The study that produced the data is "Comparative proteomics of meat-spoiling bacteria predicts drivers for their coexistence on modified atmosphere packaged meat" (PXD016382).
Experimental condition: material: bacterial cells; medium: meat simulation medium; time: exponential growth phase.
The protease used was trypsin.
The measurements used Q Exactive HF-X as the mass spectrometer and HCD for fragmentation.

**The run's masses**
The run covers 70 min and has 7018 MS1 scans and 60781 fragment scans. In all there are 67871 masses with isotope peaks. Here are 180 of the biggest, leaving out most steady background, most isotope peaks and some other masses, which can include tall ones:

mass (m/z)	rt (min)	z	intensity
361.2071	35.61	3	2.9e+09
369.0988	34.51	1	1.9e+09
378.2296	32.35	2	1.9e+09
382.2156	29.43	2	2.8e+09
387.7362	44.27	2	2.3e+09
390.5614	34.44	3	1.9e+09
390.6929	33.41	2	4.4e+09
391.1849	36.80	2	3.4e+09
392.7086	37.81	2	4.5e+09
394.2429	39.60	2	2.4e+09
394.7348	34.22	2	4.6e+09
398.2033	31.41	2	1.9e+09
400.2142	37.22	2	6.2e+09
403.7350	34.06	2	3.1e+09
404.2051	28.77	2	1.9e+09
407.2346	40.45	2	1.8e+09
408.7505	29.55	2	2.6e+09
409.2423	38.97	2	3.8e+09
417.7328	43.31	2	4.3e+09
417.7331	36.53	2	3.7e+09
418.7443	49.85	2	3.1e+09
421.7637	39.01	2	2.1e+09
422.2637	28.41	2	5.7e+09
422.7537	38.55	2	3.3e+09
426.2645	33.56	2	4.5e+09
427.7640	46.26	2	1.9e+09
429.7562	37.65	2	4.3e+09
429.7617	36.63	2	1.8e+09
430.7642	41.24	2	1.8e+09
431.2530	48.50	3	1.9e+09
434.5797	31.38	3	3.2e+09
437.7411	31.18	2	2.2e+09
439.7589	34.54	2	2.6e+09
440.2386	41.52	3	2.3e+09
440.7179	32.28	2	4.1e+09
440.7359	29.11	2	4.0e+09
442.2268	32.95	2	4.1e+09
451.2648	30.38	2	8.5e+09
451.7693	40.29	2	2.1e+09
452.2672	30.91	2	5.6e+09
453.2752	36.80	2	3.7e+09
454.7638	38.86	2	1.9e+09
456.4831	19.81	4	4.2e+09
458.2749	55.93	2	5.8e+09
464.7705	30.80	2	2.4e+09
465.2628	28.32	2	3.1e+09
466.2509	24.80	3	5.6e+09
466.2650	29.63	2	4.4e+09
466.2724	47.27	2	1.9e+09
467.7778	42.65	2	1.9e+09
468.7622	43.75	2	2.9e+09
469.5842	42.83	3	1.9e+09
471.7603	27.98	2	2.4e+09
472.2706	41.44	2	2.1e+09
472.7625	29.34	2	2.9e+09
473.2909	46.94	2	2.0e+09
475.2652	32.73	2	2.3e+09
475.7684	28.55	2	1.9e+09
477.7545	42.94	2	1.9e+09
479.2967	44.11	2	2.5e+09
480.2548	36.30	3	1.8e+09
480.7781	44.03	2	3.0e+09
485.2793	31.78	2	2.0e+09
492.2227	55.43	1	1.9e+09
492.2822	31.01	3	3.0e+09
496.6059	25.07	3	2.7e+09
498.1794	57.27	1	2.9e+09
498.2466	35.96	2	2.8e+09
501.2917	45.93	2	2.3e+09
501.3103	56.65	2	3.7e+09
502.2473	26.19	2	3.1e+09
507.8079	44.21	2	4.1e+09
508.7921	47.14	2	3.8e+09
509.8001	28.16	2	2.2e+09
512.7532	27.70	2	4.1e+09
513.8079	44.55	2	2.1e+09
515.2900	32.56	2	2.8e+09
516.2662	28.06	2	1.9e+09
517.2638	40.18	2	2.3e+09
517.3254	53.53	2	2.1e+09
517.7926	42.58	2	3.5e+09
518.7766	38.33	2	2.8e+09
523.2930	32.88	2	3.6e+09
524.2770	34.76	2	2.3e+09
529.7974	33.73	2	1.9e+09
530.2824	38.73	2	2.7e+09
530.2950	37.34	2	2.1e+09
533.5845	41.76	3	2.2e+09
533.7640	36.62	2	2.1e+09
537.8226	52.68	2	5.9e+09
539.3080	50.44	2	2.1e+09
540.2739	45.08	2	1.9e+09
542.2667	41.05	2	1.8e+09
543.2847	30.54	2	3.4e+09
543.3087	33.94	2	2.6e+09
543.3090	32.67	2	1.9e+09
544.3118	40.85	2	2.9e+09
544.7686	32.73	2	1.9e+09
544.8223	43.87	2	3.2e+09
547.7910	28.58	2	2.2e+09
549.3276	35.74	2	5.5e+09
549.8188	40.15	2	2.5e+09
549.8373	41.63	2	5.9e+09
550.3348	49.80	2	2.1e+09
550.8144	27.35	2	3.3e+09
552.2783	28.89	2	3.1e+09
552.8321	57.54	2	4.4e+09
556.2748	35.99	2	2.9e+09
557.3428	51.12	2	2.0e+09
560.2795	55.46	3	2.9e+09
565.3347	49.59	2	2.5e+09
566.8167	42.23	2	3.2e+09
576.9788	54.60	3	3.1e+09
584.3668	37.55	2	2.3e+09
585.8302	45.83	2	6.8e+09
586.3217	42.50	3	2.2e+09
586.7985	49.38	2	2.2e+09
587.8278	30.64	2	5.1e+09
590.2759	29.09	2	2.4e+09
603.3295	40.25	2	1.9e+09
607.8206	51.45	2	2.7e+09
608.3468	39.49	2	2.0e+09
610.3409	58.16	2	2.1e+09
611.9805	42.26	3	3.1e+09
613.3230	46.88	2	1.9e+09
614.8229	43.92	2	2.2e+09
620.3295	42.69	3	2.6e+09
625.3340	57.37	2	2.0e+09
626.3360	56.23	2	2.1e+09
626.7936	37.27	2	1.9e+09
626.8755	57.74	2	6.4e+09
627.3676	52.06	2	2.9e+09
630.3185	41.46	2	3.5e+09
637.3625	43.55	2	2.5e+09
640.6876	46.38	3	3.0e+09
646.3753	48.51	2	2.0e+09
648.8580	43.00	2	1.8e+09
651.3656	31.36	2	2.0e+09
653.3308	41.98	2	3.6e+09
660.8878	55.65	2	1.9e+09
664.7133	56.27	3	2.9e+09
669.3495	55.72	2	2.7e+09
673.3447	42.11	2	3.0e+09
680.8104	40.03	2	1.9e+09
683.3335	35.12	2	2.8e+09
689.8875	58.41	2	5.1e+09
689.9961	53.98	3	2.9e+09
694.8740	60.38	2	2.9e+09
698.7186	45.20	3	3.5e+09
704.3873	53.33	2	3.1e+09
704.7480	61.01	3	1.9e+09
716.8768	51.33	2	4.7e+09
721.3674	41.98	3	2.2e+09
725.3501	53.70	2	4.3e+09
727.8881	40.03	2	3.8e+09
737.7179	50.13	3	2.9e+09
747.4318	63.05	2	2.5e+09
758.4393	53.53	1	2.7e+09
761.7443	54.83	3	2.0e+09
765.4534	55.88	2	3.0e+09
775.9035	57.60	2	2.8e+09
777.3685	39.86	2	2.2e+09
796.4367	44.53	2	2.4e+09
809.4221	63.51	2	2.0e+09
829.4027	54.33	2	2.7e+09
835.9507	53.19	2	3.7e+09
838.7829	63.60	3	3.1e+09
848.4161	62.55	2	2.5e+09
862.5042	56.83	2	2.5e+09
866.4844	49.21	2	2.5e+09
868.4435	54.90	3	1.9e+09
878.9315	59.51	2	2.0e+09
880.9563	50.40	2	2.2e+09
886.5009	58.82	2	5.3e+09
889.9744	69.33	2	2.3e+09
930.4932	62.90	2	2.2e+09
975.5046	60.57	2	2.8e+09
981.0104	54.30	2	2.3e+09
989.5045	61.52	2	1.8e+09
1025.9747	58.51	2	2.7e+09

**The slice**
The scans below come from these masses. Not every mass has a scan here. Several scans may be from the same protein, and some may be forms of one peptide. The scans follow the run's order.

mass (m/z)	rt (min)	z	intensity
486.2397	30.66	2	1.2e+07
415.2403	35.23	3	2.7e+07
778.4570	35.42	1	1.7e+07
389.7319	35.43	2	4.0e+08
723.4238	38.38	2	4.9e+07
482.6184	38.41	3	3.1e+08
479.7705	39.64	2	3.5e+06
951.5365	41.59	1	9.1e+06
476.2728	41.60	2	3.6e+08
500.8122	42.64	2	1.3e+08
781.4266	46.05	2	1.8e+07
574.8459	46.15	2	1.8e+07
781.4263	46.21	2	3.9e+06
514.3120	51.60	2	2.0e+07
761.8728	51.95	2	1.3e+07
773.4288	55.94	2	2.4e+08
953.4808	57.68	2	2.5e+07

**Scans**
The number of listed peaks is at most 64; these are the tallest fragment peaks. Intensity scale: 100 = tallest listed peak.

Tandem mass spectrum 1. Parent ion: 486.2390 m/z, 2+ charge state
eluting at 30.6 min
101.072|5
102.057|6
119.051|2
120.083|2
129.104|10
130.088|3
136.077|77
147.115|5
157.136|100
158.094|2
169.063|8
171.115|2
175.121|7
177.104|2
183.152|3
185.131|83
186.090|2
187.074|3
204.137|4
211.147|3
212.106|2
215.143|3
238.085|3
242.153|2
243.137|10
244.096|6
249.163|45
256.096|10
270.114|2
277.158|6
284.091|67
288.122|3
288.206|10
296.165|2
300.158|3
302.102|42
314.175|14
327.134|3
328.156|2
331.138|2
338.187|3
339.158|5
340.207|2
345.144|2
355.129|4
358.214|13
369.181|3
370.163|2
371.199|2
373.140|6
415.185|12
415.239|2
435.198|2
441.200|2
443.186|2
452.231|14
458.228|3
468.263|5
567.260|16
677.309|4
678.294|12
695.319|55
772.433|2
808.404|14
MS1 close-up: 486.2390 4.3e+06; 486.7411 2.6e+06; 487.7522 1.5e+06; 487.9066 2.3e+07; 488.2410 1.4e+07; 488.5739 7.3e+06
Leading candidate: YLQDNYR
Estimated probability: 0.99
Other candidates: none close
From: AAA family ATPase (KII88_07360, A0AB35G0P0)
Explained peaks: y1 175.121, y2 338.187, y3 452.231, y4 567.260, y5 695.319, y6 808.404, b2 277.158, y1-NH3 158.094, y5-H2O 677.309, y5-NH3 678.294, y5-H2O++ 339.158, a2 249.163, Q immonium 101.072, Y immonium 136.077

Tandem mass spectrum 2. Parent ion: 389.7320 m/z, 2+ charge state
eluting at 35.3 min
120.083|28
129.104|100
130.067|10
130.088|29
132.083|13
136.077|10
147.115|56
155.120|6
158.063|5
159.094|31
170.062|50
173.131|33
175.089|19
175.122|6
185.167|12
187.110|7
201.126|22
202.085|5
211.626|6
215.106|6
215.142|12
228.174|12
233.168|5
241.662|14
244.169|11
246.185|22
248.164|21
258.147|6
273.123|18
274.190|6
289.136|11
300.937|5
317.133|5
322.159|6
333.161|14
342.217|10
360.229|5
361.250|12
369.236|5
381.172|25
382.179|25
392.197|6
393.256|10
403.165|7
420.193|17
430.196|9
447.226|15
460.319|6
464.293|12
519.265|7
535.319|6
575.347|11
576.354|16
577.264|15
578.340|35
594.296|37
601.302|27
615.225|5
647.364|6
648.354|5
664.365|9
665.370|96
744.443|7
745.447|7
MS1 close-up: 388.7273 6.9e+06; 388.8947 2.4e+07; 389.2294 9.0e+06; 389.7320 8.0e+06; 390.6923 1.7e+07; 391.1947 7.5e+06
Leading candidate: LSNAFVK
Estimated probability: 0.99
Other candidates: none close
From: Cyclic-di-AMP receptor (KII88_08770, A0AB35G1D3)
Explained peaks: y1 147.115, y2 246.185, y3 393.256, y4 464.293, y5 578.340, y6 665.370, b2 201.126, y1-H2O 129.104, y1-NH3 130.088, y2-H2O 228.174, y6-H2O 647.364, a2 173.131, int. SNA 273.123, int. NAF 333.161, int. SNAF 420.193, F immonium 120.083

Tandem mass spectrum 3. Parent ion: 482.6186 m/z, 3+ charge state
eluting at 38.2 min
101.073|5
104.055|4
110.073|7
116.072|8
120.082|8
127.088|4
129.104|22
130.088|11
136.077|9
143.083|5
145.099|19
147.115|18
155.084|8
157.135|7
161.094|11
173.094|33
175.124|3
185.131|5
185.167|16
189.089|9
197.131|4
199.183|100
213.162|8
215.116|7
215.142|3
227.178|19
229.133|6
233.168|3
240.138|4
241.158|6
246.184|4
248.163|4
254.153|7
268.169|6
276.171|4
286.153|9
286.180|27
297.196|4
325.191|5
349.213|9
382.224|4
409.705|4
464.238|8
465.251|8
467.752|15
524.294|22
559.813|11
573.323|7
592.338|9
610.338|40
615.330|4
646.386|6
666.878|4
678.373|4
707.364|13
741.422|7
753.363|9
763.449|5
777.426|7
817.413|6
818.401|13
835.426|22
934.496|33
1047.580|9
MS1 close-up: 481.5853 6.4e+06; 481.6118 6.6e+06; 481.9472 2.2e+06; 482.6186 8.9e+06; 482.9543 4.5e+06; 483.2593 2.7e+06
Leading candidate: LITAIVQDKDTTK
Estimated probability: 0.99
Other candidates: none close
From: Cyclic-di-AMP receptor (KII88_08770, A0AB35G1D3)
Explained peaks: y1 147.115, y2 248.163, y3 349.213, y4 464.238, y5 592.338, y6 707.364, y7 835.426, y8 934.496, y8++ 467.752, y9 1047.580, y9++ 524.294, y10++ 559.813, y11++ 610.338, y12++ 666.878, b2 227.178, y1-H2O 129.104, y1-NH3 130.088, y2-NH3++ 116.072, y7-H2O 817.413, y7-NH3 818.401, y7-NH3++ 409.705, a2 199.183, int. TA-CO 145.099, int. TA-H2O 155.084, int. AI-CO 157.135, int. TA 173.094, int. AI 185.131, int. IV-CO 185.167, int. IT-H2O 197.131, int. IV 213.162, int. IT 215.142, int. ITA-H2O 268.169, int. ITA 286.180, Q immonium 101.073

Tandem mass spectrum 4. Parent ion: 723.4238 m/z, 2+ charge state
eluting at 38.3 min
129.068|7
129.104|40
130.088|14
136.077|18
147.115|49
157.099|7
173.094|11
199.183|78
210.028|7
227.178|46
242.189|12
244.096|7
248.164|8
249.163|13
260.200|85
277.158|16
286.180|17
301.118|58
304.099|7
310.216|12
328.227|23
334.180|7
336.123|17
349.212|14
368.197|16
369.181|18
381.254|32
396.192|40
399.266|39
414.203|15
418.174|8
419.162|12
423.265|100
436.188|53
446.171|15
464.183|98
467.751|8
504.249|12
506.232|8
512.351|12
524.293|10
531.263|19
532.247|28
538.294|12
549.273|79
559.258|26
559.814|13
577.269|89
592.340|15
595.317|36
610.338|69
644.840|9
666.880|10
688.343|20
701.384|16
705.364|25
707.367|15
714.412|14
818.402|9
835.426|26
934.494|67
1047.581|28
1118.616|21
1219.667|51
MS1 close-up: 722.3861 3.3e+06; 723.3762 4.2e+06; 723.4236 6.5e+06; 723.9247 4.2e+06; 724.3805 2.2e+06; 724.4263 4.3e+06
Same neutral mass as scan 3, in a different charge state and at about the same time. Shared peaks include that scan's y7, y8, y8++, y9, y9++, y10++, y11++ and y12++.
Leading candidate: LITAIVQDKDTTK
Estimated probability: 0.99
Other candidates: none close
From: Cyclic-di-AMP receptor (KII88_08770, A0AB35G1D3)
Explained peaks: y1 147.115, y2 248.164, y3 349.212, y5 592.340, y6 707.367, y7 835.426, y8 934.494, y8++ 467.751, y9 1047.581, y9++ 524.293, y10 1118.616, y10++ 559.814, y11 1219.667, y11++ 610.338, y12++ 666.880, b2 227.178, b3 328.227, b4 399.266, b5 512.351, y1-H2O 129.104, y1-NH3 130.088, y7-NH3 818.402, b3-H2O 310.216, b4-H2O 381.254, a2 199.183, precursor-H2O++ 714.412, int. ITA 286.180

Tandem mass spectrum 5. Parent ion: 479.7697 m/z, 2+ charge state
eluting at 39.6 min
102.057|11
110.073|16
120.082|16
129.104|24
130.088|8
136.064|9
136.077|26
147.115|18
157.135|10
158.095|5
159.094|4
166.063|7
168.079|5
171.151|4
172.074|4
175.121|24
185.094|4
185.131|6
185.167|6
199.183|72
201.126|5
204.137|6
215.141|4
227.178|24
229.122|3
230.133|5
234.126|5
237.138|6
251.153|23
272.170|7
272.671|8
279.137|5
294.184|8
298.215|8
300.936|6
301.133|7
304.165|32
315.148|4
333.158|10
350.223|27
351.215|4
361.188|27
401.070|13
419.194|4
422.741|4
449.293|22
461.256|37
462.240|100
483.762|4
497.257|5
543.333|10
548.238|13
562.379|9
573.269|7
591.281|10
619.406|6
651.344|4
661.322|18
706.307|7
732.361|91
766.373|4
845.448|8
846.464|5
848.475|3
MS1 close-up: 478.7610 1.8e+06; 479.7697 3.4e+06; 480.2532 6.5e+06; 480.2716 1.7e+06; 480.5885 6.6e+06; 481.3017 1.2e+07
Leading candidate: LIAIEDER
Estimated probability: 0.99
Other candidates: none close
From: Cyclic-di-AMP receptor (KII88_08770, A0AB35G1D3)
Explained peaks: y1 175.121, y2 304.165, y3 419.194, y4 548.238, y5 661.322, y6 732.361, y7 845.448, b2 227.178, b3 298.215, y1-NH3 158.095, a2 199.183, E immonium 102.057

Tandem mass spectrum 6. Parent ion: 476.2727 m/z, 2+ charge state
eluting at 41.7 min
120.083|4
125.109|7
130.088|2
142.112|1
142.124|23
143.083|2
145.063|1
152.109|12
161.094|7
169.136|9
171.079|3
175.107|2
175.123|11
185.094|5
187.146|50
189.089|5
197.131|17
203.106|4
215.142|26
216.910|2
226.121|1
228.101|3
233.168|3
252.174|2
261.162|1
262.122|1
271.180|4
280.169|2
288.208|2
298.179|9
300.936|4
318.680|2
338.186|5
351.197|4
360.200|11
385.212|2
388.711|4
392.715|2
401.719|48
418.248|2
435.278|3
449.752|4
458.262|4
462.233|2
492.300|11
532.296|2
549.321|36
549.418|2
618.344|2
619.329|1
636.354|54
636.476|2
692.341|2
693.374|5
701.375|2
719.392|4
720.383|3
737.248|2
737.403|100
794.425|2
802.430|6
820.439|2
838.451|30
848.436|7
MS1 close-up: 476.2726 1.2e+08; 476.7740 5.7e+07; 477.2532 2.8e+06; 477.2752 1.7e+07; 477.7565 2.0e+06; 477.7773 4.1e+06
Leading candidate: LTTSGGFLR
Estimated probability: 0.99
Other candidates: none close
From: Cyclic-di-AMP receptor (KII88_08770, A0AB35G1D3)
Explained peaks: y1 175.123, y2 288.208, y3 435.278, y4 492.300, y5 549.321, y6 636.354, y6++ 318.680, y7 737.403, y8 838.451, b2 215.142, y2-NH3 271.180, y3-NH3 418.248, y5-NH3 532.296, y6-H2O 618.344, y6-NH3 619.329, y7-H2O 719.392, y7-NH3 720.383, y7-H2O++ 360.200, y8-H2O 820.439, b2-H2O 197.131, b3-H2O 298.179, b4-H2O 385.212, a2 187.146, int. SG 145.063, int. TS-CO 161.094, int. TS-H2O 171.079, int. TT-H2O 185.094, int. TS 189.089, int. TT 203.106, int. FL-CO 233.168, int. FL 261.162, int. GGF 262.122, F immonium 120.083

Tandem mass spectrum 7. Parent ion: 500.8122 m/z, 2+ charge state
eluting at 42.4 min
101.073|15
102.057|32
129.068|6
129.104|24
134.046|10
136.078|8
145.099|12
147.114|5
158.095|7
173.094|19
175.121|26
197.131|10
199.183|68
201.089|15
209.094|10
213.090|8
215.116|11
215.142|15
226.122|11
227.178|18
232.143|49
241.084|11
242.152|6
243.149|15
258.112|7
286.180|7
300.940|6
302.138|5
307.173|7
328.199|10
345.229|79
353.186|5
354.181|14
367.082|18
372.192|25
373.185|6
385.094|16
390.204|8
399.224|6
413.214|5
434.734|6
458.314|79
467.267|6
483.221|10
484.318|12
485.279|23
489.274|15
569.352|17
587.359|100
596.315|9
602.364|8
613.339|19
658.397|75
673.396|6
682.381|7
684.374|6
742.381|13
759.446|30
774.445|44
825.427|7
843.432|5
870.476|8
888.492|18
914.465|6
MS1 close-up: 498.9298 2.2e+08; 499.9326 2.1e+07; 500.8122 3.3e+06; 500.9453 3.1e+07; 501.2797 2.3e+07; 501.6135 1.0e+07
Compared with scan 4, this peptide measures about 445.22 Da lighter. The peaks in common include scan 4's b2 and y1. Moved by the same mass: that scan's y7 to 390.204 (y3 here), y8 to 489.274 (y4 here), y9 to 602.364 (y5 here), y10 to 673.396 (y6 here), y11 to 774.445 (y7 here).
Leading candidate: LITAIVQDK
Estimated probability: 0.98
Other candidates: none close
From: Cyclic-di-AMP receptor (KII88_08770, A0AB35G1D3)
Explained peaks: y1 147.114, y3 390.204, y4 489.274, y5 602.364, y6 673.396, y7 774.445, b2 227.178, y1-H2O 129.104, y3-H2O 372.192, y6-H2O++ 328.199, a2 199.183, Q immonium 101.073
Looks chimeric with: NKEIQETAEILGR [z=3] - y1 175.121, y2 232.143, b2 243.149, y3 345.229, y4 458.314, b4 485.279, y5 587.359, b5 613.339, y6 658.397, b6 742.381, y7 759.446, b7 843.432, y8 888.492, b8 914.465

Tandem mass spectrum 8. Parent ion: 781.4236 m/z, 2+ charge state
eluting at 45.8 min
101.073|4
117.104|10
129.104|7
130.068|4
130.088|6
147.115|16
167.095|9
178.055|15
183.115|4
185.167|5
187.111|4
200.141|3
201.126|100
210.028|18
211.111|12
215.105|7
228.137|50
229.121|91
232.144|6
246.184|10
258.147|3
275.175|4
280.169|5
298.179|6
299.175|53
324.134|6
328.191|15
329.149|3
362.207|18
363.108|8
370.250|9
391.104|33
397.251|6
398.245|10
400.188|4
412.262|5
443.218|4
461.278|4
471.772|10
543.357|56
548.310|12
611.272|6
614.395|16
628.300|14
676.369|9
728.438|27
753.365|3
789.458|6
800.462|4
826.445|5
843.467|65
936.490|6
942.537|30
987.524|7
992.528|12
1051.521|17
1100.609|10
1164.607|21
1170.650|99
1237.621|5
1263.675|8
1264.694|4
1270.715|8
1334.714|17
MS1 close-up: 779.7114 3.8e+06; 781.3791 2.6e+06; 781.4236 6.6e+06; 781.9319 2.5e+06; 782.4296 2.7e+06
Leading candidate: VQAVLDM(+15.99)IQSVSQK
Estimated probability: 0.99
Other candidates: none close
From: Cyclic-di-AMP receptor (KII88_08770, A0AB35G1D3)
Explained peaks: y1 147.115, y2 275.175, y3 362.207, y4 461.278, y5 548.310, y6 676.369, y7 789.458, y8 936.490, y9 1051.521, y10 1164.607, y11 1263.675, y12 1334.714, b2 228.137, b3 299.175, b4 398.245, y1-H2O 129.104, y1-NH3 130.088, y2-NH3 258.147, y9-CH4SO 987.524, y10-CH4SO 1100.609, y12-CH4SO 1270.715, b2-NH3 211.111, a2 200.141, a4 370.250, int. VLD 328.191, int. QAVL 412.262, Q immonium 101.073

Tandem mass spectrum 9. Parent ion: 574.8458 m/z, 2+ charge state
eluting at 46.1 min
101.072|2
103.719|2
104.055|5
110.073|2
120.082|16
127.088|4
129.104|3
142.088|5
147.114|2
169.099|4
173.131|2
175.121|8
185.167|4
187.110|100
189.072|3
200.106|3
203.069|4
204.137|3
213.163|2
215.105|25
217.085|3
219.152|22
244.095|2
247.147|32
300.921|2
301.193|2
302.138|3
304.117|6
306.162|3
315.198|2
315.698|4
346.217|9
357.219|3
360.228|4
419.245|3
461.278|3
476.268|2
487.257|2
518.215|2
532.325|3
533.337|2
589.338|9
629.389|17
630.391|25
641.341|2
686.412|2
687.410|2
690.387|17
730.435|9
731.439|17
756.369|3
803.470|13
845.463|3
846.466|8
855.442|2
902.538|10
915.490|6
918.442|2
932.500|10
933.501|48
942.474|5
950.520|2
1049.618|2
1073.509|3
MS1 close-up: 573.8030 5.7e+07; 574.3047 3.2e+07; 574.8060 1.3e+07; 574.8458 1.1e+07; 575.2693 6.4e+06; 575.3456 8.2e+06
Leading candidate: VFVITGATGVGK
Estimated probability: 0.99
Other candidates: none close
From: AAA family ATPase (KII88_07360, A0AB35G0P0)
Explained peaks: y1 147.114, y2 204.137, y4 360.228, y5 461.278, y7 589.338, y8 690.387, y9 803.470, y10 902.538, y11 1049.618, b2 247.147, b3 346.217, y1-H2O 129.104, y2-NH3 187.110, a2 219.152, int. VI-CO 185.167, int. VI 213.163, F immonium 120.082
Looks chimeric with: DVSDTPIIMR [z=2] - y1 175.121, b2 215.105, b3 302.138, y2 306.162, y3 419.245, b5 518.215, y5 629.389, y6 730.435, y7 845.463, y8 932.500

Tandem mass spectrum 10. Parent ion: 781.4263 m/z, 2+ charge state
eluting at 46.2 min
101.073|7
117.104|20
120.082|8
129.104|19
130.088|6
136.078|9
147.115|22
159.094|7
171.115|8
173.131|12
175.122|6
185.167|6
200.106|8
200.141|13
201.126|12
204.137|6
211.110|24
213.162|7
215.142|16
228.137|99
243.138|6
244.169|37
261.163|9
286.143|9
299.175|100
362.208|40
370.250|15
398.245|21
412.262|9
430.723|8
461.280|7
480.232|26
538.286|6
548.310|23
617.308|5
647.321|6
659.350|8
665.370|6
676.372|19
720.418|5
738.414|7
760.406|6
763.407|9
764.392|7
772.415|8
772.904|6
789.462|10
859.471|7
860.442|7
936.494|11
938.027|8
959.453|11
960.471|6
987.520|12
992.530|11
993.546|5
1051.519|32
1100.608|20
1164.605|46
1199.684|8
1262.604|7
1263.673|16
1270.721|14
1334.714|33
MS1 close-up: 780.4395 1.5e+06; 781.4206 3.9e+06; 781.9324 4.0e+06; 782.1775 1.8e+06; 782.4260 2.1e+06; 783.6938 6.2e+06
The same precursor as scan 8 and at about the same time. Recurring here: that scan's y5, y6, y7, y8, y9, y10, y11 and y12.
Leading candidate: VQAVLDM(+15.99)IQSVSQK
Estimated probability: 0.99
Other candidates: none close
From: Cyclic-di-AMP receptor (KII88_08770, A0AB35G1D3)
Explained peaks: y1 147.115, y3 362.208, y4 461.280, y5 548.310, y6 676.372, y7 789.462, y8 936.494, y9 1051.519, y10 1164.605, y11 1263.673, y12 1334.714, b2 228.137, b3 299.175, b4 398.245, y1-H2O 129.104, y1-NH3 130.088, y9-CH4SO 987.520, y10-CH4SO 1100.608, y11-CH4SO 1199.684, y12-CH4SO 1270.721, y12-NH3++ 659.350, b2-NH3 211.110, a2 200.141, a4 370.250, precursor-H2O++ 772.415, int. AV 171.115, int. VL-CO 185.167, int. QA 200.106, int. VL 213.162, int. QAVL 412.262, Q immonium 101.073

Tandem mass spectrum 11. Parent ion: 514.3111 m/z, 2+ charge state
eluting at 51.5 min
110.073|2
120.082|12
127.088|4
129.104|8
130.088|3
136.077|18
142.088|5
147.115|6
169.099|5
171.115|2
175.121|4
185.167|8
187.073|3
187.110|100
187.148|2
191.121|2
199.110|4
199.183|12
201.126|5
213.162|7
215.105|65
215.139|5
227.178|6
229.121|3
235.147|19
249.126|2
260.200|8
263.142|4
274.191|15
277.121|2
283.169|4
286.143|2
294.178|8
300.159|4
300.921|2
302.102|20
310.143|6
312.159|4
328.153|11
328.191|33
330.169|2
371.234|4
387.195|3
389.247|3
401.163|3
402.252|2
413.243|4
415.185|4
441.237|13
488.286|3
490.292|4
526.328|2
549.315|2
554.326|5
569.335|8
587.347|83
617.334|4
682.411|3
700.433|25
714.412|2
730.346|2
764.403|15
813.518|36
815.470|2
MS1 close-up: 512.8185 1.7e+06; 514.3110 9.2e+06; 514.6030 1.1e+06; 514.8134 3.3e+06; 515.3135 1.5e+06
Leading candidate: DVLLPTELK
Estimated probability: 0.99
Other candidates: none close
From: AAA family ATPase (KII88_07360, A0AB35G0P0)
Explained peaks: y1 147.115, y2 260.200, y3 389.247, y4 490.292, y5 587.347, y5++ 294.178, y6 700.433, y7 813.518, b2 215.105, b3 328.191, y1-H2O 129.104, y1-NH3 130.088, y3-H2O 371.234, y5-H2O 569.335, a2 187.110, int. PT-CO 171.115, int. VL-CO 185.167, int. PT 199.110, int. LL-CO 199.183, int. VL 213.162, int. LL 227.178, int. PTE-H2O 310.143, int. PTE 328.153, int. LPTE 441.237

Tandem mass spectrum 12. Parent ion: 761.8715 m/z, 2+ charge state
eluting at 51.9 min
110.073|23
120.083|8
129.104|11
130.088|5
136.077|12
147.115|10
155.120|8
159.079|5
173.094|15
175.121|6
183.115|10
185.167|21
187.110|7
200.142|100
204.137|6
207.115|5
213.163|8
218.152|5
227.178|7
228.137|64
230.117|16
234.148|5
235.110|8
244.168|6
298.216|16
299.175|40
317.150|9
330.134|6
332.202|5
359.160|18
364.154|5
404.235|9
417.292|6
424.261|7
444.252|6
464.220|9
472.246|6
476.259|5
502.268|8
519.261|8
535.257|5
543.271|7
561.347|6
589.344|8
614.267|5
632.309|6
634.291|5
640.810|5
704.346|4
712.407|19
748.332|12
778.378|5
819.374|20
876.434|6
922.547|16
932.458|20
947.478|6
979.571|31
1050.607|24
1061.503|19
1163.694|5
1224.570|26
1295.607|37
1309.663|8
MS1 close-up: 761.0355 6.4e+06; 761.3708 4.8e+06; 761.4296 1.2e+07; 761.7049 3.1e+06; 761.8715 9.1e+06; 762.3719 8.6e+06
Leading candidate: NIAYELANDDWAK
Estimated probability: 0.99
Other candidates: none close
From: AAA family ATPase (KII88_07360, A0AB35G0P0)
Explained peaks: y1 147.115, y2 218.152, y3 404.235, y4 519.261, y5 634.291, y6 748.332, y7 819.374, y8 932.458, y9 1061.503, y10 1224.570, y11 1295.607, b2 228.137, b3 299.175, y1-H2O 129.104, y1-NH3 130.088, a2 200.142, int. AY-CO 207.115, int. AY 235.110, int. AYE 364.154, Y immonium 136.077
Looks chimeric with: TGAEIAGPIPLPTER [z=2] - b2 159.079, y1 175.121, b3 230.117, b4 359.160, b5 472.246, y4 502.268, y6 712.407, y8 922.547, y9 979.571, y10 1050.607, y11 1163.694

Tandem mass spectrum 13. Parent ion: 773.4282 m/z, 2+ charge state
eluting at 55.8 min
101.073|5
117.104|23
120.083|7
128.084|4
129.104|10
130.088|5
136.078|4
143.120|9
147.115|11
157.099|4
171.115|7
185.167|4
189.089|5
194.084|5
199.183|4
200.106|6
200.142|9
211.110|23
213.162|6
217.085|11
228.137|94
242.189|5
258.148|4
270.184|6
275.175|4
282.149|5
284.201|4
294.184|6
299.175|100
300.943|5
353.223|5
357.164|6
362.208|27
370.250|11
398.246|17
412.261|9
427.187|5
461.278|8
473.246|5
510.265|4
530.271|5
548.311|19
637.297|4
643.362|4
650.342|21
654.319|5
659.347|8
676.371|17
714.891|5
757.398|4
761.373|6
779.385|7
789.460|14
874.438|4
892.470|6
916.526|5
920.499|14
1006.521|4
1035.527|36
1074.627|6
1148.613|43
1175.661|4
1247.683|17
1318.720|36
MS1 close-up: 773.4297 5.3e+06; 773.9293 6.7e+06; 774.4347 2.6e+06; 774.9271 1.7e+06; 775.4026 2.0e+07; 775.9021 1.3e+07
Compared with scan 8, this peptide measures about 15.99 Da lighter. Recurring here: scan 8's b4, y1, y2, y3, y4, y5, y6 and y7. Moved by the same mass: scan 8's y8 to 920.499, y9 to 1035.527, y10 to 1148.613, y11 to 1247.683, y12 to 1318.720.
Leading candidate: VQAVLDMIQSVSQK
Estimated probability: 0.99
Other candidates: none close
From: Cyclic-di-AMP receptor (KII88_08770, A0AB35G1D3)
Explained peaks: y1 147.115, y2 275.175, y3 362.208, y4 461.278, y5 548.311, y6 676.371, y7 789.460, y8 920.499, y9 1035.527, y10 1148.613, y11 1247.683, y12 1318.720, b2 228.137, b3 299.175, b4 398.246, b7 757.398, y1-H2O 129.104, y1-NH3 130.088, y2-NH3 258.148, y6-NH3 659.347, y13-H2O++ 714.891, b2-NH3 211.110, b3-NH3 282.149, a2 200.142, a4 370.250, int. AV-CO 143.120, int. AV 171.115, int. VL-CO 185.167, int. QA 200.106, int. VL 213.162, int. AVL 284.201, int. QAVL 412.261, int. LDMI 473.246, Q immonium 101.073

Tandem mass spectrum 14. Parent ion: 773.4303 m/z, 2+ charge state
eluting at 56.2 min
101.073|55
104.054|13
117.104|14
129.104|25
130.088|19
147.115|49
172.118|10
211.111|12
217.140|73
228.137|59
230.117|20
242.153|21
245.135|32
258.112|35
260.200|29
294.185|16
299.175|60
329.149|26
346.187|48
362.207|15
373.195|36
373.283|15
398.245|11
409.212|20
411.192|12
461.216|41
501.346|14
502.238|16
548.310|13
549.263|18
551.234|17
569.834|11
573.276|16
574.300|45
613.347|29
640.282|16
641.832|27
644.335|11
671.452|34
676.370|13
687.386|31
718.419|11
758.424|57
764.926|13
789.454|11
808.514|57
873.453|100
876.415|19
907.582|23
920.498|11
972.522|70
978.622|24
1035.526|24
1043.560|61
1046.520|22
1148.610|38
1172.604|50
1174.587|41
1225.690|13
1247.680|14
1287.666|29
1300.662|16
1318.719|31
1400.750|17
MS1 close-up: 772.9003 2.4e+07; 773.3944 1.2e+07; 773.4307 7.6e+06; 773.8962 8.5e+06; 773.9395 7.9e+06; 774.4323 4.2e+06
The same precursor as scan 13 and at about the same time. Shared peaks include that scan's y5, y6, y7, y8, y9, y10, y11 and y12.
Leading candidate: VQAVLDMIQSVSQK
Estimated probability: 0.99
Other candidates: none close
From: Cyclic-di-AMP receptor (KII88_08770, A0AB35G1D3)
Explained peaks: y1 147.115, y3 362.207, y5 548.310, y6 676.370, y7 789.454, y8 920.498, y9 1035.526, y10 1148.610, y11 1247.680, y12 1318.719, b2 228.137, b3 299.175, b4 398.245, y1-H2O 129.104, y1-NH3 130.088, b2-NH3 211.111, Q immonium 101.073, M immonium 104.054
Looks chimeric with: MLQEAVDALIDNGR [z=2] - b2 245.135, y3 346.187, b3 373.195, y4 461.216, b4 502.238, b5 573.276, y5 574.300, y6 687.386, y7 758.424, y8 873.453, y9 972.522, y10 1043.560, y11 1172.604, y12 1300.662

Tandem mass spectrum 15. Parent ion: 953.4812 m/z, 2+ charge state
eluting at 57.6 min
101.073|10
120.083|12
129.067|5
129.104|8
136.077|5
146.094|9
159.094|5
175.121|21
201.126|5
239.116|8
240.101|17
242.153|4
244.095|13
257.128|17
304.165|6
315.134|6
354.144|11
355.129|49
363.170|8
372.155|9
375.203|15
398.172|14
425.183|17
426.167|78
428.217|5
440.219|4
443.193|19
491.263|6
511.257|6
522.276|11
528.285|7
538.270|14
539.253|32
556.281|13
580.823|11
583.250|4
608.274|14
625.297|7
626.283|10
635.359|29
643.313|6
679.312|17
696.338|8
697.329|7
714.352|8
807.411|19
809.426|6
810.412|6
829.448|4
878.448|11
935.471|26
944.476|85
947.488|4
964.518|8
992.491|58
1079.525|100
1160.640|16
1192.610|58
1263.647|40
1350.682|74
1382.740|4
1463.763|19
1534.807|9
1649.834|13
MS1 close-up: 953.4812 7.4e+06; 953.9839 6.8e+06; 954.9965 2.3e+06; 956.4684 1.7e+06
Leading candidate: QQDALSALSGGAGDLFAER
Estimated probability: 0.99
Other candidates: none close
From: Protein-export membrane protein SecG (secG, A0AB35FXL0)
Explained peaks: y1 175.121, y2 304.165, y3 375.203, y4 522.276, y5 635.359, y7 807.411, y8 878.448, y9 935.471, y10 992.491, y11 1079.525, y12 1192.610, y13 1263.647, y14 1350.682, y15 1463.763, y16 1534.807, y17 1649.834, b2 257.128, b3 372.155, b4 443.193, b5 556.281, b6 643.313, b7 714.352, b2-H2O 239.116, b2-NH3 240.101, b3-H2O 354.144, b3-NH3 355.129, b4-H2O 425.183, b4-NH3 426.167, b5-H2O 538.270, b5-NH3 539.253, b6-H2O 625.297, b6-NH3 626.283, b7-H2O 696.338, b7-NH3 697.329, b8-H2O 809.426, b8-NH3 810.412, a1 101.073, a5 528.285, precursor-H2O++ 944.476, int. GA 129.067, int. LS 201.126, int. QD 244.095, int. QDA 315.134, int. QDAL 428.217, F immonium 120.083

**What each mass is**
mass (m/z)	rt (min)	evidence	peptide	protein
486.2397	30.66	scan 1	YLQDNYR	AAA family ATPase (A0AB35G0P0)
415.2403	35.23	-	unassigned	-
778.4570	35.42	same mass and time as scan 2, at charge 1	LSNAFVK	Cyclic-di-AMP receptor (A0AB35G1D3)
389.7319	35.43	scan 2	LSNAFVK	Cyclic-di-AMP receptor (A0AB35G1D3)
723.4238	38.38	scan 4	LITAIVQDKDTTK	Cyclic-di-AMP receptor (A0AB35G1D3)
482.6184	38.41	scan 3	LITAIVQDKDTTK	Cyclic-di-AMP receptor (A0AB35G1D3)
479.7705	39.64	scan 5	LIAIEDER	Cyclic-di-AMP receptor (A0AB35G1D3)
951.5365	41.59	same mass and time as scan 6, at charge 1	LTTSGGFLR	Cyclic-di-AMP receptor (A0AB35G1D3)
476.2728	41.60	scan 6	LTTSGGFLR	Cyclic-di-AMP receptor (A0AB35G1D3)
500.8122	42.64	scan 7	LITAIVQDK	Cyclic-di-AMP receptor (A0AB35G1D3)
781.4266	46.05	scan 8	VQAVLDM(+15.99)IQSVSQK	Cyclic-di-AMP receptor (A0AB35G1D3)
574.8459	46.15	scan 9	VFVITGATGVGK	AAA family ATPase (A0AB35G0P0)
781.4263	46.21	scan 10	VQAVLDM(+15.99)IQSVSQK	Cyclic-di-AMP receptor (A0AB35G1D3)
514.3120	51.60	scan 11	DVLLPTELK	AAA family ATPase (A0AB35G0P0)
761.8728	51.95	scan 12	NIAYELANDDWAK	AAA family ATPase (A0AB35G0P0)
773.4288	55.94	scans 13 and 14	VQAVLDMIQSVSQK	Cyclic-di-AMP receptor (A0AB35G1D3)
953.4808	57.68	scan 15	QQDALSALSGGAGDLFAER	secG

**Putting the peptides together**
- Scans 1, 9, 11 and 12: 4 peptides of AAA family ATPase (KII88_07360, A0AB35G0P0). These scans cover residues 6-17, 23-29 and 151-172 of its 194 residues.
- Scans 2, 3, 4, 5, 6, 7, 8, 10, 13 and 14: 6 peptides of Cyclic-di-AMP receptor (KII88_08770, A0AB35G1D3). These scans cover residues 3-22, 30-38 and 45-66 of its 109 residues.